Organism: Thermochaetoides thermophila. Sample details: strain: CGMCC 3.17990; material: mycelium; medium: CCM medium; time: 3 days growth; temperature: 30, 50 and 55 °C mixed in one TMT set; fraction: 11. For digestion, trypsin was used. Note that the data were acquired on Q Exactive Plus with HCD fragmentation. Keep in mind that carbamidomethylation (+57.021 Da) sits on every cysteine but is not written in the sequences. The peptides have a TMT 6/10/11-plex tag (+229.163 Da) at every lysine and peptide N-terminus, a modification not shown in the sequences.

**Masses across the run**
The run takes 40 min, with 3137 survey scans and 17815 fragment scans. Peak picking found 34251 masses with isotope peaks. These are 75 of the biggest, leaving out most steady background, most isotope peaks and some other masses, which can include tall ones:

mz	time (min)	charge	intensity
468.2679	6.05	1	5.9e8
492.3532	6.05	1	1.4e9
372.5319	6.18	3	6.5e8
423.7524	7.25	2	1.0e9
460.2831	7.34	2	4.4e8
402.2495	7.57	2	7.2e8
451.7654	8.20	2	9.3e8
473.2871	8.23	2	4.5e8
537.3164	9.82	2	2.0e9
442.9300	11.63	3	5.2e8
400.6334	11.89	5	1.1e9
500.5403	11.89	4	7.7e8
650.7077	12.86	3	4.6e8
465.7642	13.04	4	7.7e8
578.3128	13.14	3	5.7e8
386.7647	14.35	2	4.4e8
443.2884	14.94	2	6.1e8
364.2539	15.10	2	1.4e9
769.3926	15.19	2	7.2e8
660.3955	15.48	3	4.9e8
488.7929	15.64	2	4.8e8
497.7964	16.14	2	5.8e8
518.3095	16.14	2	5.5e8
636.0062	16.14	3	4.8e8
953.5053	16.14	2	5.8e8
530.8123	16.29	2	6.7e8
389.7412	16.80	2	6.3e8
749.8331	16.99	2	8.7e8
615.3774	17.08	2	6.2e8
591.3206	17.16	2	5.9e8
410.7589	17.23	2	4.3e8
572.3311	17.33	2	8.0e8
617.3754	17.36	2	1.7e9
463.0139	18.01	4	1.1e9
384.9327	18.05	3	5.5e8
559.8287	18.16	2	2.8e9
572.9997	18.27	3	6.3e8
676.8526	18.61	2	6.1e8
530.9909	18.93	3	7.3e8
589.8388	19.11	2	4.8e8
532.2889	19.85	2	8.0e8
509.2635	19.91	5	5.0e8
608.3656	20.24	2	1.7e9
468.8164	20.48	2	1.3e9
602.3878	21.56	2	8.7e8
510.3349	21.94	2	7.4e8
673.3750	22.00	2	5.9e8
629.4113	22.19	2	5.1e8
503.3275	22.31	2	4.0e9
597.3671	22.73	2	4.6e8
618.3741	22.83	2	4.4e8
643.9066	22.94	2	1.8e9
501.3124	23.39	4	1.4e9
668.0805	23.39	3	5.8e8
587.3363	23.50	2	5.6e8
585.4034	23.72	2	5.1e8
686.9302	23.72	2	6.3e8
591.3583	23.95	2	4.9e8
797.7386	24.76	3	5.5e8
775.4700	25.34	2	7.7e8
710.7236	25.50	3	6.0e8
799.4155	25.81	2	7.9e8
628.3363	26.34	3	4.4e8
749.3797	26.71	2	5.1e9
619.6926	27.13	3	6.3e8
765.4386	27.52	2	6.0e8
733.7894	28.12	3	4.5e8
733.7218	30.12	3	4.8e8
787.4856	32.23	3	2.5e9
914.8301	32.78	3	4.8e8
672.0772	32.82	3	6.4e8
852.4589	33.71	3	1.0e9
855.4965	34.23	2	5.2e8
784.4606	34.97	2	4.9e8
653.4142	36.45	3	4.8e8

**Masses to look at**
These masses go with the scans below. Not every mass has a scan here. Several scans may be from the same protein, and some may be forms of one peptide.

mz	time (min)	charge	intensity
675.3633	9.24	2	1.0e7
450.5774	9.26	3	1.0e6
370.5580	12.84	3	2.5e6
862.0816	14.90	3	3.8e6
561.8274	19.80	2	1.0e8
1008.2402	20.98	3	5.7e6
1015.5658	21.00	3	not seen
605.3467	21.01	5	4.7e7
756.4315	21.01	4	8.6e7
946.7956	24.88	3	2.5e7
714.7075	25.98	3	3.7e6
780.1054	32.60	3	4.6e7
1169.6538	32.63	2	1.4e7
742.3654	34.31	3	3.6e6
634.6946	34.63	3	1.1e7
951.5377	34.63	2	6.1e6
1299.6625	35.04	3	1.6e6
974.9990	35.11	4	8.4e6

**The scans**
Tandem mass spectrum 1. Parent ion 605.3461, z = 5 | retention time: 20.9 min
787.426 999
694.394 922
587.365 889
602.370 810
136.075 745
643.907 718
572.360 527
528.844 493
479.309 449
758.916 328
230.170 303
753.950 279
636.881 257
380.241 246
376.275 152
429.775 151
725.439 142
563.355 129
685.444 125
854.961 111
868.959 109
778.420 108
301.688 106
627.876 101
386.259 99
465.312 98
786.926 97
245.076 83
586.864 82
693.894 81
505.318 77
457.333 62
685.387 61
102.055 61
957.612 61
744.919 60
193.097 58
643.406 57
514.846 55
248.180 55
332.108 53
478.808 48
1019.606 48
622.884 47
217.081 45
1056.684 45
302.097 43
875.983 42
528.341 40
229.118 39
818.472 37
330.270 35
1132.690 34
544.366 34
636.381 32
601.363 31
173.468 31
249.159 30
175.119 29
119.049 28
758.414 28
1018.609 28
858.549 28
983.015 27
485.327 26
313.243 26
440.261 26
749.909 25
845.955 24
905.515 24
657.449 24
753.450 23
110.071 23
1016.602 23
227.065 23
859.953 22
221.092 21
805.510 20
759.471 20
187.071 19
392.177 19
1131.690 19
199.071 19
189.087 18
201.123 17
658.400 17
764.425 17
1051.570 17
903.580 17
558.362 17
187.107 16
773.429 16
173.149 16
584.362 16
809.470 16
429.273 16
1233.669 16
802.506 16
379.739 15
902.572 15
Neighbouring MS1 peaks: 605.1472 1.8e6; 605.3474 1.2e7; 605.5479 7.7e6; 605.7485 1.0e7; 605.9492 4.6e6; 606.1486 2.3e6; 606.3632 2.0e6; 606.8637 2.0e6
First choice: KGDVVVSEDEGYLDVKPEK - confident
Source protein: acetyl-CoA C-acetyltransferase (CTHT_0034340, G0S665, Chaetomium thermophilum)
Peak annotations:
| m/z | ion |
|---|---|
| 376.275 | y1 |
| 505.318 | y2 |
| 602.370 | y3 |
| 301.688 | y3++ |
| 587.365 | y6++ |
| 643.907 | y7++ |
| 725.439 | y8++ |
| 753.950 | y9++ |
| 818.472 | y10++ |
| 875.983 | y11++ |
| 759.471 | b3 |
| 380.241 | b3++ |
| 858.549 | b4 |
| 429.775 | b4++ |
| 957.612 | b5 |
| 479.309 | b5++ |
| 1056.684 | b6 |
| 528.844 | b6++ |
| 572.360 | b7++ |
| 636.881 | b8++ |
| 694.394 | b9++ |
| 758.916 | b10++ |
| 787.426 | b11++ |
| 868.959 | b12++ |
| 983.015 | b14++ |
| 584.362 | y3-H2O |
| 809.470 | y10-H2O++ |
| 563.355 | b7-H2O++ |
| 627.876 | b8-H2O++ |
| 685.387 | b9-H2O++ |
| 749.909 | b10-H2O++ |
| 778.420 | b11-H2O++ |
| 859.953 | b12-H2O++ |
| 187.071 | int(EG) |
| 187.107 | int(VS) |
| 189.087 | int(SE-CO) |
| 193.097 | int(GY-CO) |
| 199.071 | int(SE-H2O) |
| 201.123 | int(LD-CO) |
| 217.081 | int(SE) |
| 221.092 | int(GY) |
| 227.065 | int(ED-H2O) |
| 229.118 | int(LD) |
| 245.076 | int(ED) |
| 302.097 | int(DEG) |
| 332.108 | int(SED) |
| 457.333 | int(VK) |
| 685.444 | int(LDVK) |
| 102.055 | imm. E |
| 136.075 | imm. Y |
| 230.170 | intact tag |

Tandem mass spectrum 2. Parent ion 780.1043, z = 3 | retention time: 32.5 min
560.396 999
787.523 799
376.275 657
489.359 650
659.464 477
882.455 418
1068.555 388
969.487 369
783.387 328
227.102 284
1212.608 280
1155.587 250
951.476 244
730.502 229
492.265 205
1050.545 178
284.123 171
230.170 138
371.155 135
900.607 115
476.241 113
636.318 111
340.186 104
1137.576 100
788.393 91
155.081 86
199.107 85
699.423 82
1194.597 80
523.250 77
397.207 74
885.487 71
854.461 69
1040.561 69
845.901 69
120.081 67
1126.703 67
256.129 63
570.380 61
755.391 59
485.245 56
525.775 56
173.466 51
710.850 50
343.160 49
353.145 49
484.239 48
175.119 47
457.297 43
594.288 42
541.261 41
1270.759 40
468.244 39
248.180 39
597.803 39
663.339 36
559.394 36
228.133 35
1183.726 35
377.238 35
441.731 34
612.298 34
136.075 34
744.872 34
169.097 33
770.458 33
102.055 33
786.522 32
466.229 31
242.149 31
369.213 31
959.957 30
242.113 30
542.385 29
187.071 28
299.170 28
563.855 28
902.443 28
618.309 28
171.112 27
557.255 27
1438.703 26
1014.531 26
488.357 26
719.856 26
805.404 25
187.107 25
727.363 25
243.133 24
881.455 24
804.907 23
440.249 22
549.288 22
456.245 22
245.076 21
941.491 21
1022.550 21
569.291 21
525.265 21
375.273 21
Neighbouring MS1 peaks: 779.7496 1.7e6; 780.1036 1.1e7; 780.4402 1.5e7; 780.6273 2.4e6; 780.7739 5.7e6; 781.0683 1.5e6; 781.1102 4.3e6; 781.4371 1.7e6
First choice: FN(deam)GSFVSVSGPELGAVAIK - confident
Source protein: acetyl-CoA C-acetyltransferase (CTHT_0034340, G0S665, Chaetomium thermophilum)
Peak annotations:
| m/z | ion |
|---|---|
| 376.275 | y1 |
| 489.359 | y2 |
| 560.396 | y3 |
| 659.464 | y4 |
| 730.502 | y5 |
| 787.523 | y6 |
| 900.607 | y7 |
| 1126.703 | y9 |
| 563.855 | y9++ |
| 1183.726 | y10 |
| 1270.759 | y11 |
| 377.238 | b1 |
| 492.265 | b2 |
| 549.288 | b3 |
| 636.318 | b4 |
| 783.387 | b5 |
| 882.455 | b6 |
| 969.487 | b7 |
| 1068.555 | b8 |
| 1155.587 | b9 |
| 1212.608 | b10 |
| 1438.703 | b12 |
| 542.385 | y3-H2O |
| 618.309 | b4-H2O |
| 951.476 | b7-H2O |
| 1050.545 | b8-H2O |
| 1137.576 | b9-H2O |
| 1194.597 | b10-H2O |
| 755.391 | a5 |
| 854.461 | a6 |
| 941.491 | a7 |
| 1040.561 | a8 |
| 155.081 | int(GP) |
| 169.097 | int(VS-H2O) |
| 171.112 | int(LG) |
| 187.107 | int(VS) |
| 199.107 | int(PE-CO) |
| 227.102 | int(PE) |
| 228.133 | int(GAV) |
| 242.113 | int(SGP) |
| 242.149 | int(LGA) |
| 243.133 | int(EL) |
| 284.123 | int(GPE) |
| 299.170 | int(GAVA) |
| 340.186 | int(PEL) |
| 371.155 | int(SGPE) |
| 397.207 | int(GPEL) |
| 468.244 | int(PELGA) |
| 102.055 | imm. E |
| 120.081 | imm. F |
| 230.170 | intact tag |

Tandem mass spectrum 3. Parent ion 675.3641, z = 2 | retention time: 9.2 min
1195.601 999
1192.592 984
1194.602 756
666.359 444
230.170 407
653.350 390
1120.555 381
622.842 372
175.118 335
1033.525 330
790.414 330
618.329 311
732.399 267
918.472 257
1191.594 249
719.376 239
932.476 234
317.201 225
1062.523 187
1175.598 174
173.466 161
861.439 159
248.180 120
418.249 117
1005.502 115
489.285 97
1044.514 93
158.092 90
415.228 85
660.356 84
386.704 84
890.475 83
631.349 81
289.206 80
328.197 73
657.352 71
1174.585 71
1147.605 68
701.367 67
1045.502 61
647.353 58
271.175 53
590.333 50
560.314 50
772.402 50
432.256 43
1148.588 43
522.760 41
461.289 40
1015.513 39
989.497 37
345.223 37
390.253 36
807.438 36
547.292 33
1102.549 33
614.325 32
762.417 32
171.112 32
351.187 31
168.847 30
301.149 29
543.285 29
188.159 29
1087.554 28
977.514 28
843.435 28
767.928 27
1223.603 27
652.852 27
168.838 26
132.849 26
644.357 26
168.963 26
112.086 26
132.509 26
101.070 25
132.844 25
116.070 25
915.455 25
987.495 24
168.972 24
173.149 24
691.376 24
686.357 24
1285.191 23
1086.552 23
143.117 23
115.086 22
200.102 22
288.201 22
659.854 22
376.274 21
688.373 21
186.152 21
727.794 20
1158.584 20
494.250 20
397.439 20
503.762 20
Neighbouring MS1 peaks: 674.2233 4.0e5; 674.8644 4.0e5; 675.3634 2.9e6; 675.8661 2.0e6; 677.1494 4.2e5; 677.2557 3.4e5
First choice: STAETAQSGLR - confident
Source protein: Mannosyltransferase (CTHT_0036170, G0S7A6, Chaetomium thermophilum)
Peak annotations:
| m/z | ion |
|---|---|
| 175.118 | y1 |
| 288.201 | y2 |
| 345.223 | y3 |
| 432.256 | y4 |
| 560.314 | y5 |
| 631.349 | y6 |
| 732.399 | y7 |
| 861.439 | y8 |
| 932.476 | y9 |
| 1033.525 | y10 |
| 317.201 | b1 |
| 418.249 | b2 |
| 489.285 | b3 |
| 618.329 | b4 |
| 719.376 | b5 |
| 790.414 | b6 |
| 918.472 | b7 |
| 1005.502 | b8 |
| 1062.523 | b9 |
| 1175.598 | b10 |
| 158.092 | y1-NH3 |
| 271.175 | y2-NH3 |
| 328.197 | y3-NH3 |
| 415.228 | y4-NH3 |
| 543.285 | y5-NH3 |
| 614.325 | y6-NH3 |
| 843.435 | y8-H2O |
| 915.455 | y9-NH3 |
| 1015.513 | y10-H2O |
| 701.367 | b5-H2O |
| 772.402 | b6-H2O |
| 987.495 | b8-H2O |
| 1044.514 | b9-H2O |
| 1045.502 | b9-NH3 |
| 1158.584 | b10-NH3 |
| 289.206 | a1 |
| 390.253 | a2 |
| 461.289 | a3 |
| 590.333 | a4 |
| 691.376 | a5 |
| 762.417 | a6 |
| 890.475 | a7 |
| 1147.605 | a10 |
| 666.359 | parent-H2O++ |
| 143.117 | int(GL-CO) |
| 171.112 | int(GL) |
| 200.102 | int(AQ) |
| 301.149 | int(TAQ) |
| 101.070 | imm. Q |
| 112.086 | imm. R-NH3 |
| 230.170 | intact tag |

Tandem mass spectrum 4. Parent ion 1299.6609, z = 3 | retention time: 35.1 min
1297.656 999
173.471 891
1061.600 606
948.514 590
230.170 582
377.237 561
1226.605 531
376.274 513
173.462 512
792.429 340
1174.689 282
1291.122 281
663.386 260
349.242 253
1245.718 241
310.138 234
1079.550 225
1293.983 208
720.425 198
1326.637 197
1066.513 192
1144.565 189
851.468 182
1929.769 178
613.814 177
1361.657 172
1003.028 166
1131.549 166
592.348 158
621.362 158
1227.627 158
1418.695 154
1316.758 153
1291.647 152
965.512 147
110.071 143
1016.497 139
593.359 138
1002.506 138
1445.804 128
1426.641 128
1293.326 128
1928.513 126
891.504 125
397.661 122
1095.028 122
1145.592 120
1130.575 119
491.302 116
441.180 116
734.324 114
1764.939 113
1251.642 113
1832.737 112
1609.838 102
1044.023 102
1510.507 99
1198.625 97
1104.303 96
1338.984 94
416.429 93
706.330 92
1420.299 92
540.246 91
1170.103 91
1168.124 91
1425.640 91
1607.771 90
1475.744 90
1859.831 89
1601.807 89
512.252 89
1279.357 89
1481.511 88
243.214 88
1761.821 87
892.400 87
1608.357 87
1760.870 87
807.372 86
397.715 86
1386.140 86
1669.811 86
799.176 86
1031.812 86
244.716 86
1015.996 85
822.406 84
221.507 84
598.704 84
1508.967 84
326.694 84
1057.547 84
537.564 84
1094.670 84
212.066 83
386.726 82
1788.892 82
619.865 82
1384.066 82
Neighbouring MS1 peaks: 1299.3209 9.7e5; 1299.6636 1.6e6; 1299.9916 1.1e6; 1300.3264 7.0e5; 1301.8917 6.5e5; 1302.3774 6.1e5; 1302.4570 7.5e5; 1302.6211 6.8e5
First choice: FPFVMNNFAPPDMVGHTGVYEAAILGVEATDK selected as M+1 - confident
Source protein: 2,3-bisphosphoglycerate-independent phosphoglycerate mutase (CTHT_0016420, G0S293, Chaetomium thermophilum)
Peak annotations:
| m/z | ion |
|---|---|
| 376.274 | y1 |
| 491.302 | y2 |
| 592.348 | y3 |
| 663.386 | y4 |
| 792.429 | y5 |
| 891.504 | y6 |
| 948.514 | y7 |
| 1061.600 | y8 |
| 1174.689 | y9 |
| 1245.718 | y10 |
| 1316.758 | y11 |
| 1445.804 | y12 |
| 1764.939 | y15 |
| 1145.592 | y20++ |
| 1251.642 | y22++ |
| 377.237 | b1 |
| 621.362 | b3 |
| 720.425 | b4 |
| 851.468 | b5 |
| 965.512 | b6 |
| 1079.550 | b7 |
| 1226.605 | b8 |
| 1297.656 | b9 |
| 1015.996 | b16++ |
| 1066.513 | b17++ |
| 1095.028 | b18++ |
| 1144.565 | b19++ |
| 1361.657 | b23++ |
| 1760.870 | b31++ |
| 1291.647 | y23-NH3++ |
| 349.242 | a1 |
| 593.359 | a3 |
| 1198.625 | a8 |
| 1293.326 | parent-H2O+++ |
| 310.138 | int(PPD) |
| 441.180 | int(PPDM) |
| 540.246 | int(PPDMV) |
| 110.071 | imm. H |
| 230.170 | intact tag |
| 1016.497 | b16++ iso1 |

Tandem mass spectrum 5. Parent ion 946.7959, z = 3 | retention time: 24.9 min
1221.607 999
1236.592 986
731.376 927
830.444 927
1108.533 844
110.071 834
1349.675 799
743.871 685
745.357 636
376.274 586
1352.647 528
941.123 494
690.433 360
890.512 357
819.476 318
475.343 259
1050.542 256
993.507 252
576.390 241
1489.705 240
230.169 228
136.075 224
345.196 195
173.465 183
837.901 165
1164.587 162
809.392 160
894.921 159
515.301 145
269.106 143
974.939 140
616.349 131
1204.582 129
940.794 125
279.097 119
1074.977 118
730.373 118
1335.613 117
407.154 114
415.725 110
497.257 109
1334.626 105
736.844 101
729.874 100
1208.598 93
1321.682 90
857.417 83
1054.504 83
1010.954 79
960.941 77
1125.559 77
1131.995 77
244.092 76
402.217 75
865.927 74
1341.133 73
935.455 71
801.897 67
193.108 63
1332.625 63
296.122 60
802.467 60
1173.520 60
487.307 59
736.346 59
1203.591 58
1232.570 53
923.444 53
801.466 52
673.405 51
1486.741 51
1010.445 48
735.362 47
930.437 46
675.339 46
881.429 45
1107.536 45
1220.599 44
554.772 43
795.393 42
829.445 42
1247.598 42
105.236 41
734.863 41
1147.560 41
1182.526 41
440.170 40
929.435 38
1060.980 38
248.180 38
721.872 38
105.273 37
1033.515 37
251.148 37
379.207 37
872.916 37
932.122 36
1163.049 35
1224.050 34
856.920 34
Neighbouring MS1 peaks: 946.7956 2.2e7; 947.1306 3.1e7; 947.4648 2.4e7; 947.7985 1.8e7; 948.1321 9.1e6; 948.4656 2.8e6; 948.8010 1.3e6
First choice: DGLTDVYDQIHMGNCAENTVK - confident
Source protein: acetyl-CoA C-acetyltransferase (CTHT_0034340, G0S665, Chaetomium thermophilum)
Peak annotations:
| m/z | ion |
|---|---|
| 376.274 | y1 |
| 475.343 | y2 |
| 576.390 | y3 |
| 690.433 | y4 |
| 819.476 | y5 |
| 890.512 | y6 |
| 1050.542 | y7 |
| 1164.587 | y8 |
| 1221.607 | y9 |
| 1352.647 | y10 |
| 1489.705 | y11 |
| 745.357 | y11++ |
| 801.897 | y12++ |
| 865.927 | y13++ |
| 923.444 | y14++ |
| 1054.504 | y16++ |
| 1247.598 | y20++ |
| 345.196 | b1 |
| 402.217 | b2 |
| 515.301 | b3 |
| 616.349 | b4 |
| 731.376 | b5 |
| 830.444 | b6 |
| 993.507 | b7 |
| 1108.533 | b8 |
| 1236.592 | b9 |
| 1349.675 | b10 |
| 1486.741 | b11 |
| 743.871 | b11++ |
| 809.392 | b12++ |
| 837.901 | b13++ |
| 894.921 | b14++ |
| 974.939 | b15++ |
| 1074.977 | b17++ |
| 1131.995 | b18++ |
| 1182.526 | b19++ |
| 673.405 | y4-NH3 |
| 801.466 | y5-H2O |
| 1033.515 | y7-NH3 |
| 1147.560 | y8-NH3 |
| 1203.591 | y9-H2O |
| 1204.582 | y9-NH3 |
| 1334.626 | y10-H2O |
| 1335.613 | y10-NH3 |
| 736.346 | y11-H2O++ |
| 736.844 | y11-NH3++ |
| 856.920 | y13-H2O++ |
| 857.417 | y13-NH3++ |
| 734.863 | b11-H2O++ |
| 735.362 | b11-NH3++ |
| 1173.520 | b19-H2O++ |
| 487.307 | a3 |
| 1208.598 | a9 |
| 1321.682 | a10 |
| 940.794 | parent-H2O+++ |
| 941.123 | parent-NH3+++ |
| 244.092 | int(DQ) |
| 251.148 | int(IH) |
| 269.106 | int(HM) |
| 279.097 | int(YD) |
| 379.207 | int(QIH) |
| 407.154 | int(YDQ) |
| 440.170 | int(HMGN) |
| 110.071 | imm. H |
| 136.075 | imm. Y |
| 230.169 | intact tag |

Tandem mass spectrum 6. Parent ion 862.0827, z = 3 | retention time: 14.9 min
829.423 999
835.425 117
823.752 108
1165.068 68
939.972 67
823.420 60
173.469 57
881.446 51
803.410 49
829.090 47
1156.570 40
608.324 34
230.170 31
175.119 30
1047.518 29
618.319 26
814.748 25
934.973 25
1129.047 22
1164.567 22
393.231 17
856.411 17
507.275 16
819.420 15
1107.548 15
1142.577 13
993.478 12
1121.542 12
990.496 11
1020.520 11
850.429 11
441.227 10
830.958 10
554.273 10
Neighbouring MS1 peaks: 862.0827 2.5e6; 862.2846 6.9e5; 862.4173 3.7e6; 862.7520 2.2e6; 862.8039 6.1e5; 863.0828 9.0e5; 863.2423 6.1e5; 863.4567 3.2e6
First choice: none found

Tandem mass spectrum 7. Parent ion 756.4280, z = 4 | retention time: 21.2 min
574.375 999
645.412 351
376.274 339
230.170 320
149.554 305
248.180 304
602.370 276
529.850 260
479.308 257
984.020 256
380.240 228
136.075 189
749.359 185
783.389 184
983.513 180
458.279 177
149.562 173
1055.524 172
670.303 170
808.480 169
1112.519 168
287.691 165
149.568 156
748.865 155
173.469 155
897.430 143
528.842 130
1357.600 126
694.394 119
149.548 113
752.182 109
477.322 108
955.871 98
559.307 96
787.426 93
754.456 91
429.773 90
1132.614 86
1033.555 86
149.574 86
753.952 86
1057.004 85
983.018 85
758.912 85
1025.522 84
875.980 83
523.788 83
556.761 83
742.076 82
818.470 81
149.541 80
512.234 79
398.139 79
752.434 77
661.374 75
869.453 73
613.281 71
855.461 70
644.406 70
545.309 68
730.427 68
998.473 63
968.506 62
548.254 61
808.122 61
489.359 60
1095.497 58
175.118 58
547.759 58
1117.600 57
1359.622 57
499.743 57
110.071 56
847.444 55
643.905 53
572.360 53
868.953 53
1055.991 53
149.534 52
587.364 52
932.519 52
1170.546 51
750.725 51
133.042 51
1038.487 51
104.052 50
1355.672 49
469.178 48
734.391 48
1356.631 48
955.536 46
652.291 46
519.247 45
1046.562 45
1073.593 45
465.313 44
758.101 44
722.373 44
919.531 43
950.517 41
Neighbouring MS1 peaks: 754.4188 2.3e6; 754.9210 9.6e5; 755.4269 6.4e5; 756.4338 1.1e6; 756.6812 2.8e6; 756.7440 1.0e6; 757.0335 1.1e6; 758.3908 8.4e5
The same neutral mass as scan 1, at another charge and at about the same time. Recurring here: that scan's b14++, y1, y3, y6++, y7++, y9++, y10++ and y11++.
First choice: KGDVVVSEDEGYLDVKPEK - confident
Source protein: acetyl-CoA C-acetyltransferase (CTHT_0034340, G0S665, Chaetomium thermophilum)
Peak annotations:
| m/z | ion |
|---|---|
| 376.274 | y1 |
| 602.370 | y3 |
| 529.850 | y5++ |
| 587.364 | y6++ |
| 643.905 | y7++ |
| 753.952 | y9++ |
| 818.470 | y10++ |
| 875.980 | y11++ |
| 984.020 | y13++ |
| 1033.555 | y14++ |
| 1132.614 | y16++ |
| 380.240 | b3++ |
| 429.773 | b4++ |
| 479.308 | b5++ |
| 528.842 | b6++ |
| 572.360 | b7++ |
| 694.394 | b9++ |
| 758.912 | b10++ |
| 787.426 | b11++ |
| 868.953 | b12++ |
| 983.018 | b14++ |
| 752.182 | parent-NH3++++ |
| 136.075 | imm. Y |
| 230.170 | intact tag |
| 644.406 | y7++ iso1 |
| 752.434 | parent-NH3++++ iso1 |
| 754.456 | y9++ iso1 |
| 869.453 | b12++ iso1 |
| 983.513 | b14++ iso1 |

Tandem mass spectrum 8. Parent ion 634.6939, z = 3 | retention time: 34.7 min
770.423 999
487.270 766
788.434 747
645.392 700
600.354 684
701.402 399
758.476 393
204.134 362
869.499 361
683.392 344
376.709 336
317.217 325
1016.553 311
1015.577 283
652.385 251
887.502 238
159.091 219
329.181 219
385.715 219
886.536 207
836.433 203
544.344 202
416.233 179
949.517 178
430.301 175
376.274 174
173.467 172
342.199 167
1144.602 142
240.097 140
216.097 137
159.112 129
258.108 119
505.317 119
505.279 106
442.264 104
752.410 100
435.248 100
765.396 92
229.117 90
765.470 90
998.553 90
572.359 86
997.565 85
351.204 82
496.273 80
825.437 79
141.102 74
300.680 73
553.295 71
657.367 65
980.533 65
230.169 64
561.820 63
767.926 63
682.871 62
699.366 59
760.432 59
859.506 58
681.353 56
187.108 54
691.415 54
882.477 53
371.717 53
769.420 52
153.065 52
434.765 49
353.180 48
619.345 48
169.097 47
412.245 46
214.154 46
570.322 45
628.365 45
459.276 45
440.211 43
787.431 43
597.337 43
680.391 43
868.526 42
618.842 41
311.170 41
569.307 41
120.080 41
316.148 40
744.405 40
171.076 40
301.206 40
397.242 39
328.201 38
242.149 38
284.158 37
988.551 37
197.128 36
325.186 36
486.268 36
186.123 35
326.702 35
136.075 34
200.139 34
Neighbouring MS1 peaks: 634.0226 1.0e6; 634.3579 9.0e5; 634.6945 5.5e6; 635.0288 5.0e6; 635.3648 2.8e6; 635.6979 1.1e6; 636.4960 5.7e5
First choice: AYATEALWLFEK selected as M+2 - probable
Source protein: RNA polymerase II-associated protein RBA50 (CTHT_0017290, G0S2H9, Chaetomium thermophilum)
Peak annotations:
| m/z | ion |
|---|---|
| 376.274 | y1 |
| 505.317 | y2 |
| 652.385 | y3 |
| 765.470 | y4 |
| 301.206 | b1 |
| 765.396 | b5 |
| 836.433 | b6 |
| 949.517 | b7 |
| 120.080 | imm. F |
| 136.075 | imm. Y |
| 159.091 | imm. W |
| 230.169 | intact tag |

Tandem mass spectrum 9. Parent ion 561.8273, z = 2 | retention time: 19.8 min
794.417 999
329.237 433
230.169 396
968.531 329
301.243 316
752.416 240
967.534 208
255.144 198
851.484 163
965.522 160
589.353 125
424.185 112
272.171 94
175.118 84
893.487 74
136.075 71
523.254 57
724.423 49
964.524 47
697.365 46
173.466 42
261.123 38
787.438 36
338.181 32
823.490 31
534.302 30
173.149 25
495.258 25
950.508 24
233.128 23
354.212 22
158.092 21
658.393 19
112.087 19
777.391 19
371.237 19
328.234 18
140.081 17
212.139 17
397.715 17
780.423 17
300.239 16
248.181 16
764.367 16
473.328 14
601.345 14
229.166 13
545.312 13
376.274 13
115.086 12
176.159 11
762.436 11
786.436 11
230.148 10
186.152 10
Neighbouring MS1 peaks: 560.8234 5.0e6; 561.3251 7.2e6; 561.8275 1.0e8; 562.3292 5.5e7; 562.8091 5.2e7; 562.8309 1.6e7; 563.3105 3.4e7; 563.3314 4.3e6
First choice: VPYYVPR - confident
Source protein: acetyl-CoA C-acetyltransferase (CTHT_0034340, G0S665, Chaetomium thermophilum)
Peak annotations:
| m/z | ion |
|---|---|
| 175.118 | y1 |
| 272.171 | y2 |
| 371.237 | y3 |
| 534.302 | y4 |
| 697.365 | y5 |
| 794.417 | y6 |
| 397.715 | y6++ |
| 329.237 | b1 |
| 589.353 | b3 |
| 752.416 | b4 |
| 851.484 | b5 |
| 158.092 | y1-NH3 |
| 255.144 | y2-NH3 |
| 354.212 | y3-NH3 |
| 777.391 | y6-NH3 |
| 301.243 | a1 |
| 724.423 | a4 |
| 823.490 | a5 |
| 233.128 | int(PY-CO) |
| 261.123 | int(PY) |
| 424.185 | int(PYY) |
| 523.254 | int(PYYV) |
| 112.087 | imm. R-NH3 |
| 136.075 | imm. Y |
| 230.169 | intact tag |
Looks chimeric with: DSILEYR [z=2] - y2 338.181, b3 545.312, b4 658.393, y6 780.423, b5 787.438

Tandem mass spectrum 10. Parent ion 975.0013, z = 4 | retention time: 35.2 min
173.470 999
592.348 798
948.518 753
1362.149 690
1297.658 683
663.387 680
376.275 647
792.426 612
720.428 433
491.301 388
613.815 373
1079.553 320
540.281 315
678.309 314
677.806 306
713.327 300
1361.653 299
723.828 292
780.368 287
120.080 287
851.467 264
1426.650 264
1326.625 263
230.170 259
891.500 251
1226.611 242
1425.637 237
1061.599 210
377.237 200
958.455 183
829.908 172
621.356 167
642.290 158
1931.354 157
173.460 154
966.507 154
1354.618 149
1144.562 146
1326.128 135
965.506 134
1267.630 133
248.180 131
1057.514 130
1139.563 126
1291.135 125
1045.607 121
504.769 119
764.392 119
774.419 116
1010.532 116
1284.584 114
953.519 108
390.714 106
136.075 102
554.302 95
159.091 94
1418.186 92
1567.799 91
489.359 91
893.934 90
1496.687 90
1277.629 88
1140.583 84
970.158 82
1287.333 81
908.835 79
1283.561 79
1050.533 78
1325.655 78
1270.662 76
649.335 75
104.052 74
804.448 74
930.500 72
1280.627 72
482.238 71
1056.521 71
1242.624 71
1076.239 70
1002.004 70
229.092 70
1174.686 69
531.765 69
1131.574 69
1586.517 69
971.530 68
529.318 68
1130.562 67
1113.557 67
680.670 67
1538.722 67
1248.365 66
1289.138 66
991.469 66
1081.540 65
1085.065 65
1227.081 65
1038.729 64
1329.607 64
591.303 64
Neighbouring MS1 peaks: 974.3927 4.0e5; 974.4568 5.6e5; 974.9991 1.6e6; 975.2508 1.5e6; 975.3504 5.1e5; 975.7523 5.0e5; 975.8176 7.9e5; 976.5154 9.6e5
First choice: FPFVMNNFAPPDMVGHTGVYEAAILGVEATDK selected as M+1 - confident
Source protein: 2,3-bisphosphoglycerate-independent phosphoglycerate mutase (CTHT_0016420, G0S293, Chaetomium thermophilum)
Peak annotations:
| m/z | ion |
|---|---|
| 376.275 | y1 |
| 491.301 | y2 |
| 592.348 | y3 |
| 663.387 | y4 |
| 792.426 | y5 |
| 891.500 | y6 |
| 948.518 | y7 |
| 1061.599 | y8 |
| 1174.686 | y9 |
| 377.237 | b1 |
| 621.356 | b3 |
| 720.428 | b4 |
| 851.467 | b5 |
| 965.506 | b6 |
| 1079.553 | b7 |
| 1226.611 | b8 |
| 1297.658 | b9 |
| 1144.562 | b19++ |
| 1326.128 | b22++ |
| 1361.653 | b23++ |
| 1418.186 | b24++ |
| 774.419 | y5-H2O |
| 930.500 | y7-H2O |
| 1242.624 | y22-H2O++ |
| 1280.627 | b9-NH3 |
| 1057.514 | b17-H2O++ |
| 229.092 | int(NN) |
| 104.052 | imm. M |
| 120.080 | imm. F |
| 136.075 | imm. Y |
| 230.170 | intact tag |
| 966.507 | b6 iso1 |
| 1326.625 | b22++ iso1 |
| 1362.149 | b23++ iso1 |

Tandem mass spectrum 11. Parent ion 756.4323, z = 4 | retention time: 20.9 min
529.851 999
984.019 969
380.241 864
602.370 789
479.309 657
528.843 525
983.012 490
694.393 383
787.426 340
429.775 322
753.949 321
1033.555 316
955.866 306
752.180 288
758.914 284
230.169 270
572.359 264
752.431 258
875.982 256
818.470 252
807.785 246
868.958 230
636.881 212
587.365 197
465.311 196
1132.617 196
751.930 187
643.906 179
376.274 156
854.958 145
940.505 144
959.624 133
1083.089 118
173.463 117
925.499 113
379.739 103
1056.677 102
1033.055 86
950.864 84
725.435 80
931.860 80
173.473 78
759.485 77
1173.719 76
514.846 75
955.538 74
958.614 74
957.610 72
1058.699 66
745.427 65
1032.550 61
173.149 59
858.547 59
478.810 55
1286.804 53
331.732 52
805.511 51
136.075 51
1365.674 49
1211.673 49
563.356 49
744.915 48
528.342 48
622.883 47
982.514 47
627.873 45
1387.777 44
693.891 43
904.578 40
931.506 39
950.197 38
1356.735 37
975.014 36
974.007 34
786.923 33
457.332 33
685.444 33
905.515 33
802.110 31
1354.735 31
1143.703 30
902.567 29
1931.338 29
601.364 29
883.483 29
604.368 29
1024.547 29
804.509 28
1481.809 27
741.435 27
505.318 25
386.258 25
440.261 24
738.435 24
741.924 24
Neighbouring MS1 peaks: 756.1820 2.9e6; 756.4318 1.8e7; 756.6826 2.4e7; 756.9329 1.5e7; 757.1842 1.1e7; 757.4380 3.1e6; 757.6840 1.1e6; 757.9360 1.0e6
Same neutral mass as scan 1, at another charge and at about the same time. Recurring here: scan 1's y2, y3, y6++, y7++, y8++, y9++, y10++ and y11++.
First choice: KGDVVVSEDEGYLDVKPEK - confident
Source protein: acetyl-CoA C-acetyltransferase (CTHT_0034340, G0S665, Chaetomium thermophilum)
Peak annotations:
| m/z | ion |
|---|---|
| 376.274 | y1 |
| 505.318 | y2 |
| 602.370 | y3 |
| 959.624 | y4 |
| 1058.699 | y5 |
| 529.851 | y5++ |
| 1173.719 | y6 |
| 587.365 | y6++ |
| 1286.804 | y7 |
| 643.906 | y7++ |
| 725.435 | y8++ |
| 753.949 | y9++ |
| 818.470 | y10++ |
| 875.982 | y11++ |
| 940.505 | y12++ |
| 984.019 | y13++ |
| 1033.555 | y14++ |
| 1083.089 | y15++ |
| 1132.617 | y16++ |
| 380.241 | b3++ |
| 858.547 | b4 |
| 429.775 | b4++ |
| 957.610 | b5 |
| 479.309 | b5++ |
| 1056.677 | b6 |
| 528.843 | b6++ |
| 1143.703 | b7 |
| 572.359 | b7++ |
| 636.881 | b8++ |
| 1387.777 | b9 |
| 694.393 | b9++ |
| 758.914 | b10++ |
| 787.426 | b11++ |
| 868.958 | b12++ |
| 925.499 | b13++ |
| 983.012 | b14++ |
| 1032.550 | b15++ |
| 807.785 | b16+++ |
| 931.506 | y12-H2O++ |
| 975.014 | y13-H2O++ |
| 1024.547 | y14-H2O++ |
| 563.356 | b7-H2O++ |
| 627.873 | b8-H2O++ |
| 974.007 | b14-H2O++ |
| 751.930 | parent-H2O++++ |
| 752.180 | parent-NH3++++ |
| 457.332 | int(VK) |
| 685.444 | int(LDVK) |
| 136.075 | imm. Y |
| 230.169 | intact tag |
| 752.431 | parent-NH3++++ iso1 |
| 958.614 | b5 iso1 |
| 1033.055 | b15++ iso1 |

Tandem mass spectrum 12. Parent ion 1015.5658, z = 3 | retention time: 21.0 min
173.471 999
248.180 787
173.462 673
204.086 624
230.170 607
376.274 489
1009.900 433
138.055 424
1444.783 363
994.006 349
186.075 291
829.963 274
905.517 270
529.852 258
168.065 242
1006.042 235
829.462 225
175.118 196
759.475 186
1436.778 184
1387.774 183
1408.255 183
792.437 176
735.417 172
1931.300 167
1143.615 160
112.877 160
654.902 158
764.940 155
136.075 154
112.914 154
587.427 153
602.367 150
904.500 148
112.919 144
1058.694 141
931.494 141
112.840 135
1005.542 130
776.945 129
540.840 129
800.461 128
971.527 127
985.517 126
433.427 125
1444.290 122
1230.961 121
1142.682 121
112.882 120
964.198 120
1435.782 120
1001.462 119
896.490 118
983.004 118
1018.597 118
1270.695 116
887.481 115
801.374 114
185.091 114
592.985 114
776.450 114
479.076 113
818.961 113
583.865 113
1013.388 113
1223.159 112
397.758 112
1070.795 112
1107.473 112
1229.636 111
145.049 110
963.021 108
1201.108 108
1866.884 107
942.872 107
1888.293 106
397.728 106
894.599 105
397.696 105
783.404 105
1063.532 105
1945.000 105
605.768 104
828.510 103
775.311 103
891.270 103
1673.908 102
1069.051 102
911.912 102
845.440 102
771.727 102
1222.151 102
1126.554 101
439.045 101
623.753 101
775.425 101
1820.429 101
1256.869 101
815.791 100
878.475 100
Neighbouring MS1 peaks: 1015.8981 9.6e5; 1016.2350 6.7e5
Relative to scan 11, the neutral mass is about 21.98 Da heavier. Recurring here: that scan's b9, y1, y3, y5 and y5++. Shifted by that mass, divided by the ion's charge: that scan's b14++ to 994.006, y7++ to 654.902, y9++ to 764.940, y10++ to 829.462, y16++ to 1143.615.
First choice: KGDVVVSEDEGYLDVKPEK with a sodium ion in place of a proton (+21.982 Da); the site is not settled - probable
Source protein: acetyl-CoA C-acetyltransferase (CTHT_0034340, G0S665, Chaetomium thermophilum)
Peak annotations:
| m/z | ion |
|---|---|
| 376.274 | y1 |
| 602.367 | y3 |
| 1058.694 | y5 |
| 529.852 | y5++ |
| 654.902 | y7++ |
| 764.940 | y9++ |
| 829.462 | y10++ |
| 1143.615 | y16++ |
| 1229.636 | y18++ |
| 587.427 | b1 |
| 759.475 | b3 |
| 1387.774 | b9 |
| 994.006 | b14++ |
| 1222.151 | b16++ |
| 1270.695 | b17++ |
| 1009.900 | parent-NH3+++ |
| 136.075 | imm. Y |
| 230.170 | intact tag |
| 829.963 | y10++ iso1 |

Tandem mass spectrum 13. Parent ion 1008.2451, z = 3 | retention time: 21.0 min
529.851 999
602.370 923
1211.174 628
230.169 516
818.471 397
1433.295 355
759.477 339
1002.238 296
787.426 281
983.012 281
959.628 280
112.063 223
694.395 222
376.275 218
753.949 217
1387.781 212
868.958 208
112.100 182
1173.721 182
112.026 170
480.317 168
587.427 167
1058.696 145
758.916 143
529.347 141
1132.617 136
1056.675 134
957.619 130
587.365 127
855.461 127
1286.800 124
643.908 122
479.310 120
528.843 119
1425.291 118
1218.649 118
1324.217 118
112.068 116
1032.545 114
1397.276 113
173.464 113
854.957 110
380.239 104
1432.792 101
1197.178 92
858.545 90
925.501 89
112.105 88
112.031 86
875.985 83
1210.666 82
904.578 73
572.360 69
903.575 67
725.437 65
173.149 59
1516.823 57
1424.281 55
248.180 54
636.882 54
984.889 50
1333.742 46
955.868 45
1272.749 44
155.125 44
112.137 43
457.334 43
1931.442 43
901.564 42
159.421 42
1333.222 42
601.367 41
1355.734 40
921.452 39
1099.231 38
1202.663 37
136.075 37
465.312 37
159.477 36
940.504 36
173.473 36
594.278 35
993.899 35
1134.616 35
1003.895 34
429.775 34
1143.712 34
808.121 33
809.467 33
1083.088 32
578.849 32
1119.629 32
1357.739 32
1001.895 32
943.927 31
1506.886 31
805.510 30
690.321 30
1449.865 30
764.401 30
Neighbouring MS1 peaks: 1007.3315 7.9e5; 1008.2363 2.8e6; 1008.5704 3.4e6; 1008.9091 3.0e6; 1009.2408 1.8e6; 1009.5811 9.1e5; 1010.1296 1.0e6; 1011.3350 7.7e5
Same neutral mass as scan 11, in a different charge state and at about the same time. Shared peaks include that scan's y7++, y8++, y9++, y10++, y11++, y12++, y15++ and y16++.
First choice: KGDVVVSEDEGYLDVKPEK - probable
Source protein: acetyl-CoA C-acetyltransferase (CTHT_0034340, G0S665, Chaetomium thermophilum)
Peak annotations:
| m/z | ion |
|---|---|
| 376.275 | y1 |
| 602.370 | y3 |
| 959.628 | y4 |
| 480.317 | y4++ |
| 1058.696 | y5 |
| 529.851 | y5++ |
| 1173.721 | y6 |
| 587.365 | y6++ |
| 1286.800 | y7 |
| 643.908 | y7++ |
| 1449.865 | y8 |
| 725.437 | y8++ |
| 1506.886 | y9 |
| 753.949 | y9++ |
| 818.471 | y10++ |
| 875.985 | y11++ |
| 940.504 | y12++ |
| 1083.088 | y15++ |
| 1132.617 | y16++ |
| 1218.649 | y18++ |
| 587.427 | b1 |
| 759.477 | b3 |
| 380.239 | b3++ |
| 858.545 | b4 |
| 429.775 | b4++ |
| 957.619 | b5 |
| 479.310 | b5++ |
| 1056.675 | b6 |
| 528.843 | b6++ |
| 1143.712 | b7 |
| 572.360 | b7++ |
| 1272.749 | b8 |
| 636.882 | b8++ |
| 1387.781 | b9 |
| 694.395 | b9++ |
| 1516.823 | b10 |
| 758.916 | b10++ |
| 787.426 | b11++ |
| 868.958 | b12++ |
| 925.501 | b13++ |
| 983.012 | b14++ |
| 1032.545 | b15++ |
| 1211.174 | b16++ |
| 1324.217 | b18++ |
| 578.849 | y6-NH3++ |
| 809.467 | y10-H2O++ |
| 1202.663 | b16-NH3++ |
| 1002.238 | parent-H2O+++ |
| 457.334 | int(VK) |
| 136.075 | imm. Y |
| 230.169 | intact tag |
| 529.347 | b6++ iso1 |

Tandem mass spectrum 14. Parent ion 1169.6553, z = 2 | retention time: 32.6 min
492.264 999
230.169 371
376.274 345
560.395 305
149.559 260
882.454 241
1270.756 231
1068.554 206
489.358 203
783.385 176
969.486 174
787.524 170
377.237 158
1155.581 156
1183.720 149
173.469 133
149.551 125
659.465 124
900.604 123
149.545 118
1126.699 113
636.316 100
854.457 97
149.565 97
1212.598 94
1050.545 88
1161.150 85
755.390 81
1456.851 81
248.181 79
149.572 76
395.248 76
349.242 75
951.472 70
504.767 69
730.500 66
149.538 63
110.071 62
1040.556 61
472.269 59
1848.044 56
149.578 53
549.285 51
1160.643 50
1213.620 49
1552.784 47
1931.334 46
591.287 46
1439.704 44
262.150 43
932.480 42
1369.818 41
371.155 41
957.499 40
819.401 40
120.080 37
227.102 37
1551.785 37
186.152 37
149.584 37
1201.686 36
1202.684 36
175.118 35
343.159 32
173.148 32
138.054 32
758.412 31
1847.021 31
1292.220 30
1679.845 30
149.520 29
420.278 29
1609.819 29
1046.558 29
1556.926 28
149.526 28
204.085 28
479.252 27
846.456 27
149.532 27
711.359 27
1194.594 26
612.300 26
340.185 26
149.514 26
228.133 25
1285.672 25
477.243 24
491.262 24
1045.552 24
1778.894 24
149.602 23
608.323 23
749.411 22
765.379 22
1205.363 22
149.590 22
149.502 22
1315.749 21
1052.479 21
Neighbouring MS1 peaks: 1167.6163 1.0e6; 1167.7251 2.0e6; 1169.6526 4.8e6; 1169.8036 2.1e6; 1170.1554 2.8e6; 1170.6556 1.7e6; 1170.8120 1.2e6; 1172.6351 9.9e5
Same neutral mass as scan 2, at another charge and at about the same time. The peaks in common include scan 2's y3, y4, y5, y6, y7, y9, y10 and y11.
First choice: FN(deam)GSFVSVSGPELGAVAIK - confident
Source protein: acetyl-CoA C-acetyltransferase (CTHT_0034340, G0S665, Chaetomium thermophilum)
Peak annotations:
| m/z | ion |
|---|---|
| 376.274 | y1 |
| 489.358 | y2 |
| 560.395 | y3 |
| 659.465 | y4 |
| 730.500 | y5 |
| 787.524 | y6 |
| 900.604 | y7 |
| 1126.699 | y9 |
| 1183.720 | y10 |
| 1270.756 | y11 |
| 1369.818 | y12 |
| 1456.851 | y13 |
| 377.237 | b1 |
| 492.264 | b2 |
| 549.285 | b3 |
| 636.316 | b4 |
| 783.385 | b5 |
| 882.454 | b6 |
| 969.486 | b7 |
| 1068.554 | b8 |
| 1155.581 | b9 |
| 1212.598 | b10 |
| 1551.785 | b13 |
| 1679.845 | b15 |
| 765.379 | b5-H2O |
| 951.472 | b7-H2O |
| 1050.545 | b8-H2O |
| 1194.594 | b10-H2O |
| 349.242 | a1 |
| 608.323 | a4 |
| 755.390 | a5 |
| 854.457 | a6 |
| 1040.556 | a8 |
| 1160.643 | parent-H2O++ |
| 1161.150 | parent-NH3++ |
| 227.102 | int(PE) |
| 228.133 | int(GAV) |
| 340.185 | int(PEL) |
| 371.155 | int(SGPE) |
| 120.080 | imm. F |
| 230.169 | intact tag |
| 1552.784 | b13 iso1 |

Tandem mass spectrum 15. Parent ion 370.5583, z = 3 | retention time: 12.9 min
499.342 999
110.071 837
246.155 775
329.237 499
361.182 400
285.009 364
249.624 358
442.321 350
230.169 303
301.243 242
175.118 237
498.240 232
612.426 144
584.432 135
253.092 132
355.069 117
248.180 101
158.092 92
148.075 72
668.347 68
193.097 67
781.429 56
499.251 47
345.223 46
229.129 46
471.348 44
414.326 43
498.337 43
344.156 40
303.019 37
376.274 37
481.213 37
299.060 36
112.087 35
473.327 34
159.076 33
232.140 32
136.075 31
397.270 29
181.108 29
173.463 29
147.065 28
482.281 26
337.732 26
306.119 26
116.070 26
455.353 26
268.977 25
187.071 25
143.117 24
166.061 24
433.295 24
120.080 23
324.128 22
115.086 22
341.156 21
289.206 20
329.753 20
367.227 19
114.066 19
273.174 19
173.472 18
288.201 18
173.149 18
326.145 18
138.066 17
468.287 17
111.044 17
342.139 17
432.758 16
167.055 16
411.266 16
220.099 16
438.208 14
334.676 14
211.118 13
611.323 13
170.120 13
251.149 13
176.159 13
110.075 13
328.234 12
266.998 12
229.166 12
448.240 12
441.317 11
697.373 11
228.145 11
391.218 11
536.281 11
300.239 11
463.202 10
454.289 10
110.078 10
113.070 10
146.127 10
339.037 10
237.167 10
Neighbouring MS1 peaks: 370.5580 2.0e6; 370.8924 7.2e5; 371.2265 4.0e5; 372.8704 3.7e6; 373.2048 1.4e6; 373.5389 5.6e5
First choice: VLGIHDAR - confident
Source protein: rRNA biogenesis protein RRP5 (CTHT_0026810, G0S6T5, Chaetomium thermophilum)
Peak annotations:
| m/z | ion |
|---|---|
| 175.118 | y1 |
| 246.155 | y2 |
| 361.182 | y3 |
| 498.240 | y4 |
| 249.624 | y4++ |
| 611.323 | y5 |
| 668.347 | y6 |
| 334.676 | y6++ |
| 781.429 | y7 |
| 391.218 | y7++ |
| 329.237 | b1 |
| 442.321 | b2 |
| 499.342 | b3 |
| 612.426 | b4 |
| 432.758 | b6++ |
| 158.092 | y1-NH3 |
| 228.145 | y2-H2O |
| 229.129 | y2-NH3 |
| 344.156 | y3-NH3 |
| 481.213 | y4-NH3 |
| 301.243 | a1 |
| 414.326 | a2 |
| 471.348 | a3 |
| 584.432 | a4 |
| 159.076 | int(DA-CO) |
| 187.071 | int(DA) |
| 251.149 | int(IH) |
| 253.092 | int(HD) |
| 324.128 | int(HDA) |
| 110.071 | imm. H |
| 112.087 | imm. R-NH3 |
| 230.169 | intact tag |

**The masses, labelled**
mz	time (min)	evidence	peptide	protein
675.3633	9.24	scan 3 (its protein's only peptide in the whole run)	STAETAQSGLR	Mannosyltransferase (G0S7A6) (rests on one peptide)
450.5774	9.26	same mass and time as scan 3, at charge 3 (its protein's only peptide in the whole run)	STAETAQSGLR	Mannosyltransferase (G0S7A6) (rests on one peptide)
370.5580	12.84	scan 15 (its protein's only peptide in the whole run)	VLGIHDAR	rRNA biogenesis protein RRP5 (G0S6T5) (rests on one peptide)
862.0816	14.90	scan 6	not assigned	-
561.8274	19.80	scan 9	VPYYVPR	acetyl-CoA C-acetyltransferase (G0S665)
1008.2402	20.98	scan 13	KGDVVVSEDEGYLDVKPEK	acetyl-CoA C-acetyltransferase (G0S665)
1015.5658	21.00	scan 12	KGDVVVSEDEGYLDVKPEK plus a sodium ion in place of a proton (+21.982 Da), site not determined	acetyl-CoA C-acetyltransferase (G0S665)
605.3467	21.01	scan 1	KGDVVVSEDEGYLDVKPEK	acetyl-CoA C-acetyltransferase (G0S665)
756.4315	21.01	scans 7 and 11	KGDVVVSEDEGYLDVKPEK	acetyl-CoA C-acetyltransferase (G0S665)
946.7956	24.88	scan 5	DGLTDVYDQIHMGNCAENTVK	acetyl-CoA C-acetyltransferase (G0S665)
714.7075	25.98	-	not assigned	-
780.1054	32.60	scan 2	FN(deam)GSFVSVSGPELGAVAIK	acetyl-CoA C-acetyltransferase (G0S665)
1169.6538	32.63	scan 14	FN(deam)GSFVSVSGPELGAVAIK	acetyl-CoA C-acetyltransferase (G0S665)
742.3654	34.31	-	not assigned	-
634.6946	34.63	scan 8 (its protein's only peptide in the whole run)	AYATEALWLFEK selected as M+2	RNA polymerase II-associated protein RBA50 (G0S2H9) (rests on one peptide)
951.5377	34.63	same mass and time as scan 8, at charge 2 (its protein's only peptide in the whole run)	AYATEALWLFEK selected as M+2	RNA polymerase II-associated protein RBA50 (G0S2H9) (rests on one peptide)
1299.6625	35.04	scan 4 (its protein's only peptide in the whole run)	FPFVMNNFAPPDMVGHTGVYEAAILGVEATDK selected as M+1	2,3-bisphosphoglycerate-independent phosphoglycerate mutase (G0S293) (rests on one peptide)
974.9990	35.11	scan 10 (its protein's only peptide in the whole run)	FPFVMNNFAPPDMVGHTGVYEAAILGVEATDK selected as M+1	2,3-bisphosphoglycerate-independent phosphoglycerate mutase (G0S293) (rests on one peptide)

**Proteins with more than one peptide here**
- Scans 1, 2, 5, 7, 9, 11, 12, 13 and 14: 4 peptides of acetyl-CoA C-acetyltransferase (CTHT_0034340, G0S665, Chaetomium thermophilum). These scans cover residues 49-67, 153-159, 178-198 and 240-258 of its 428 residues.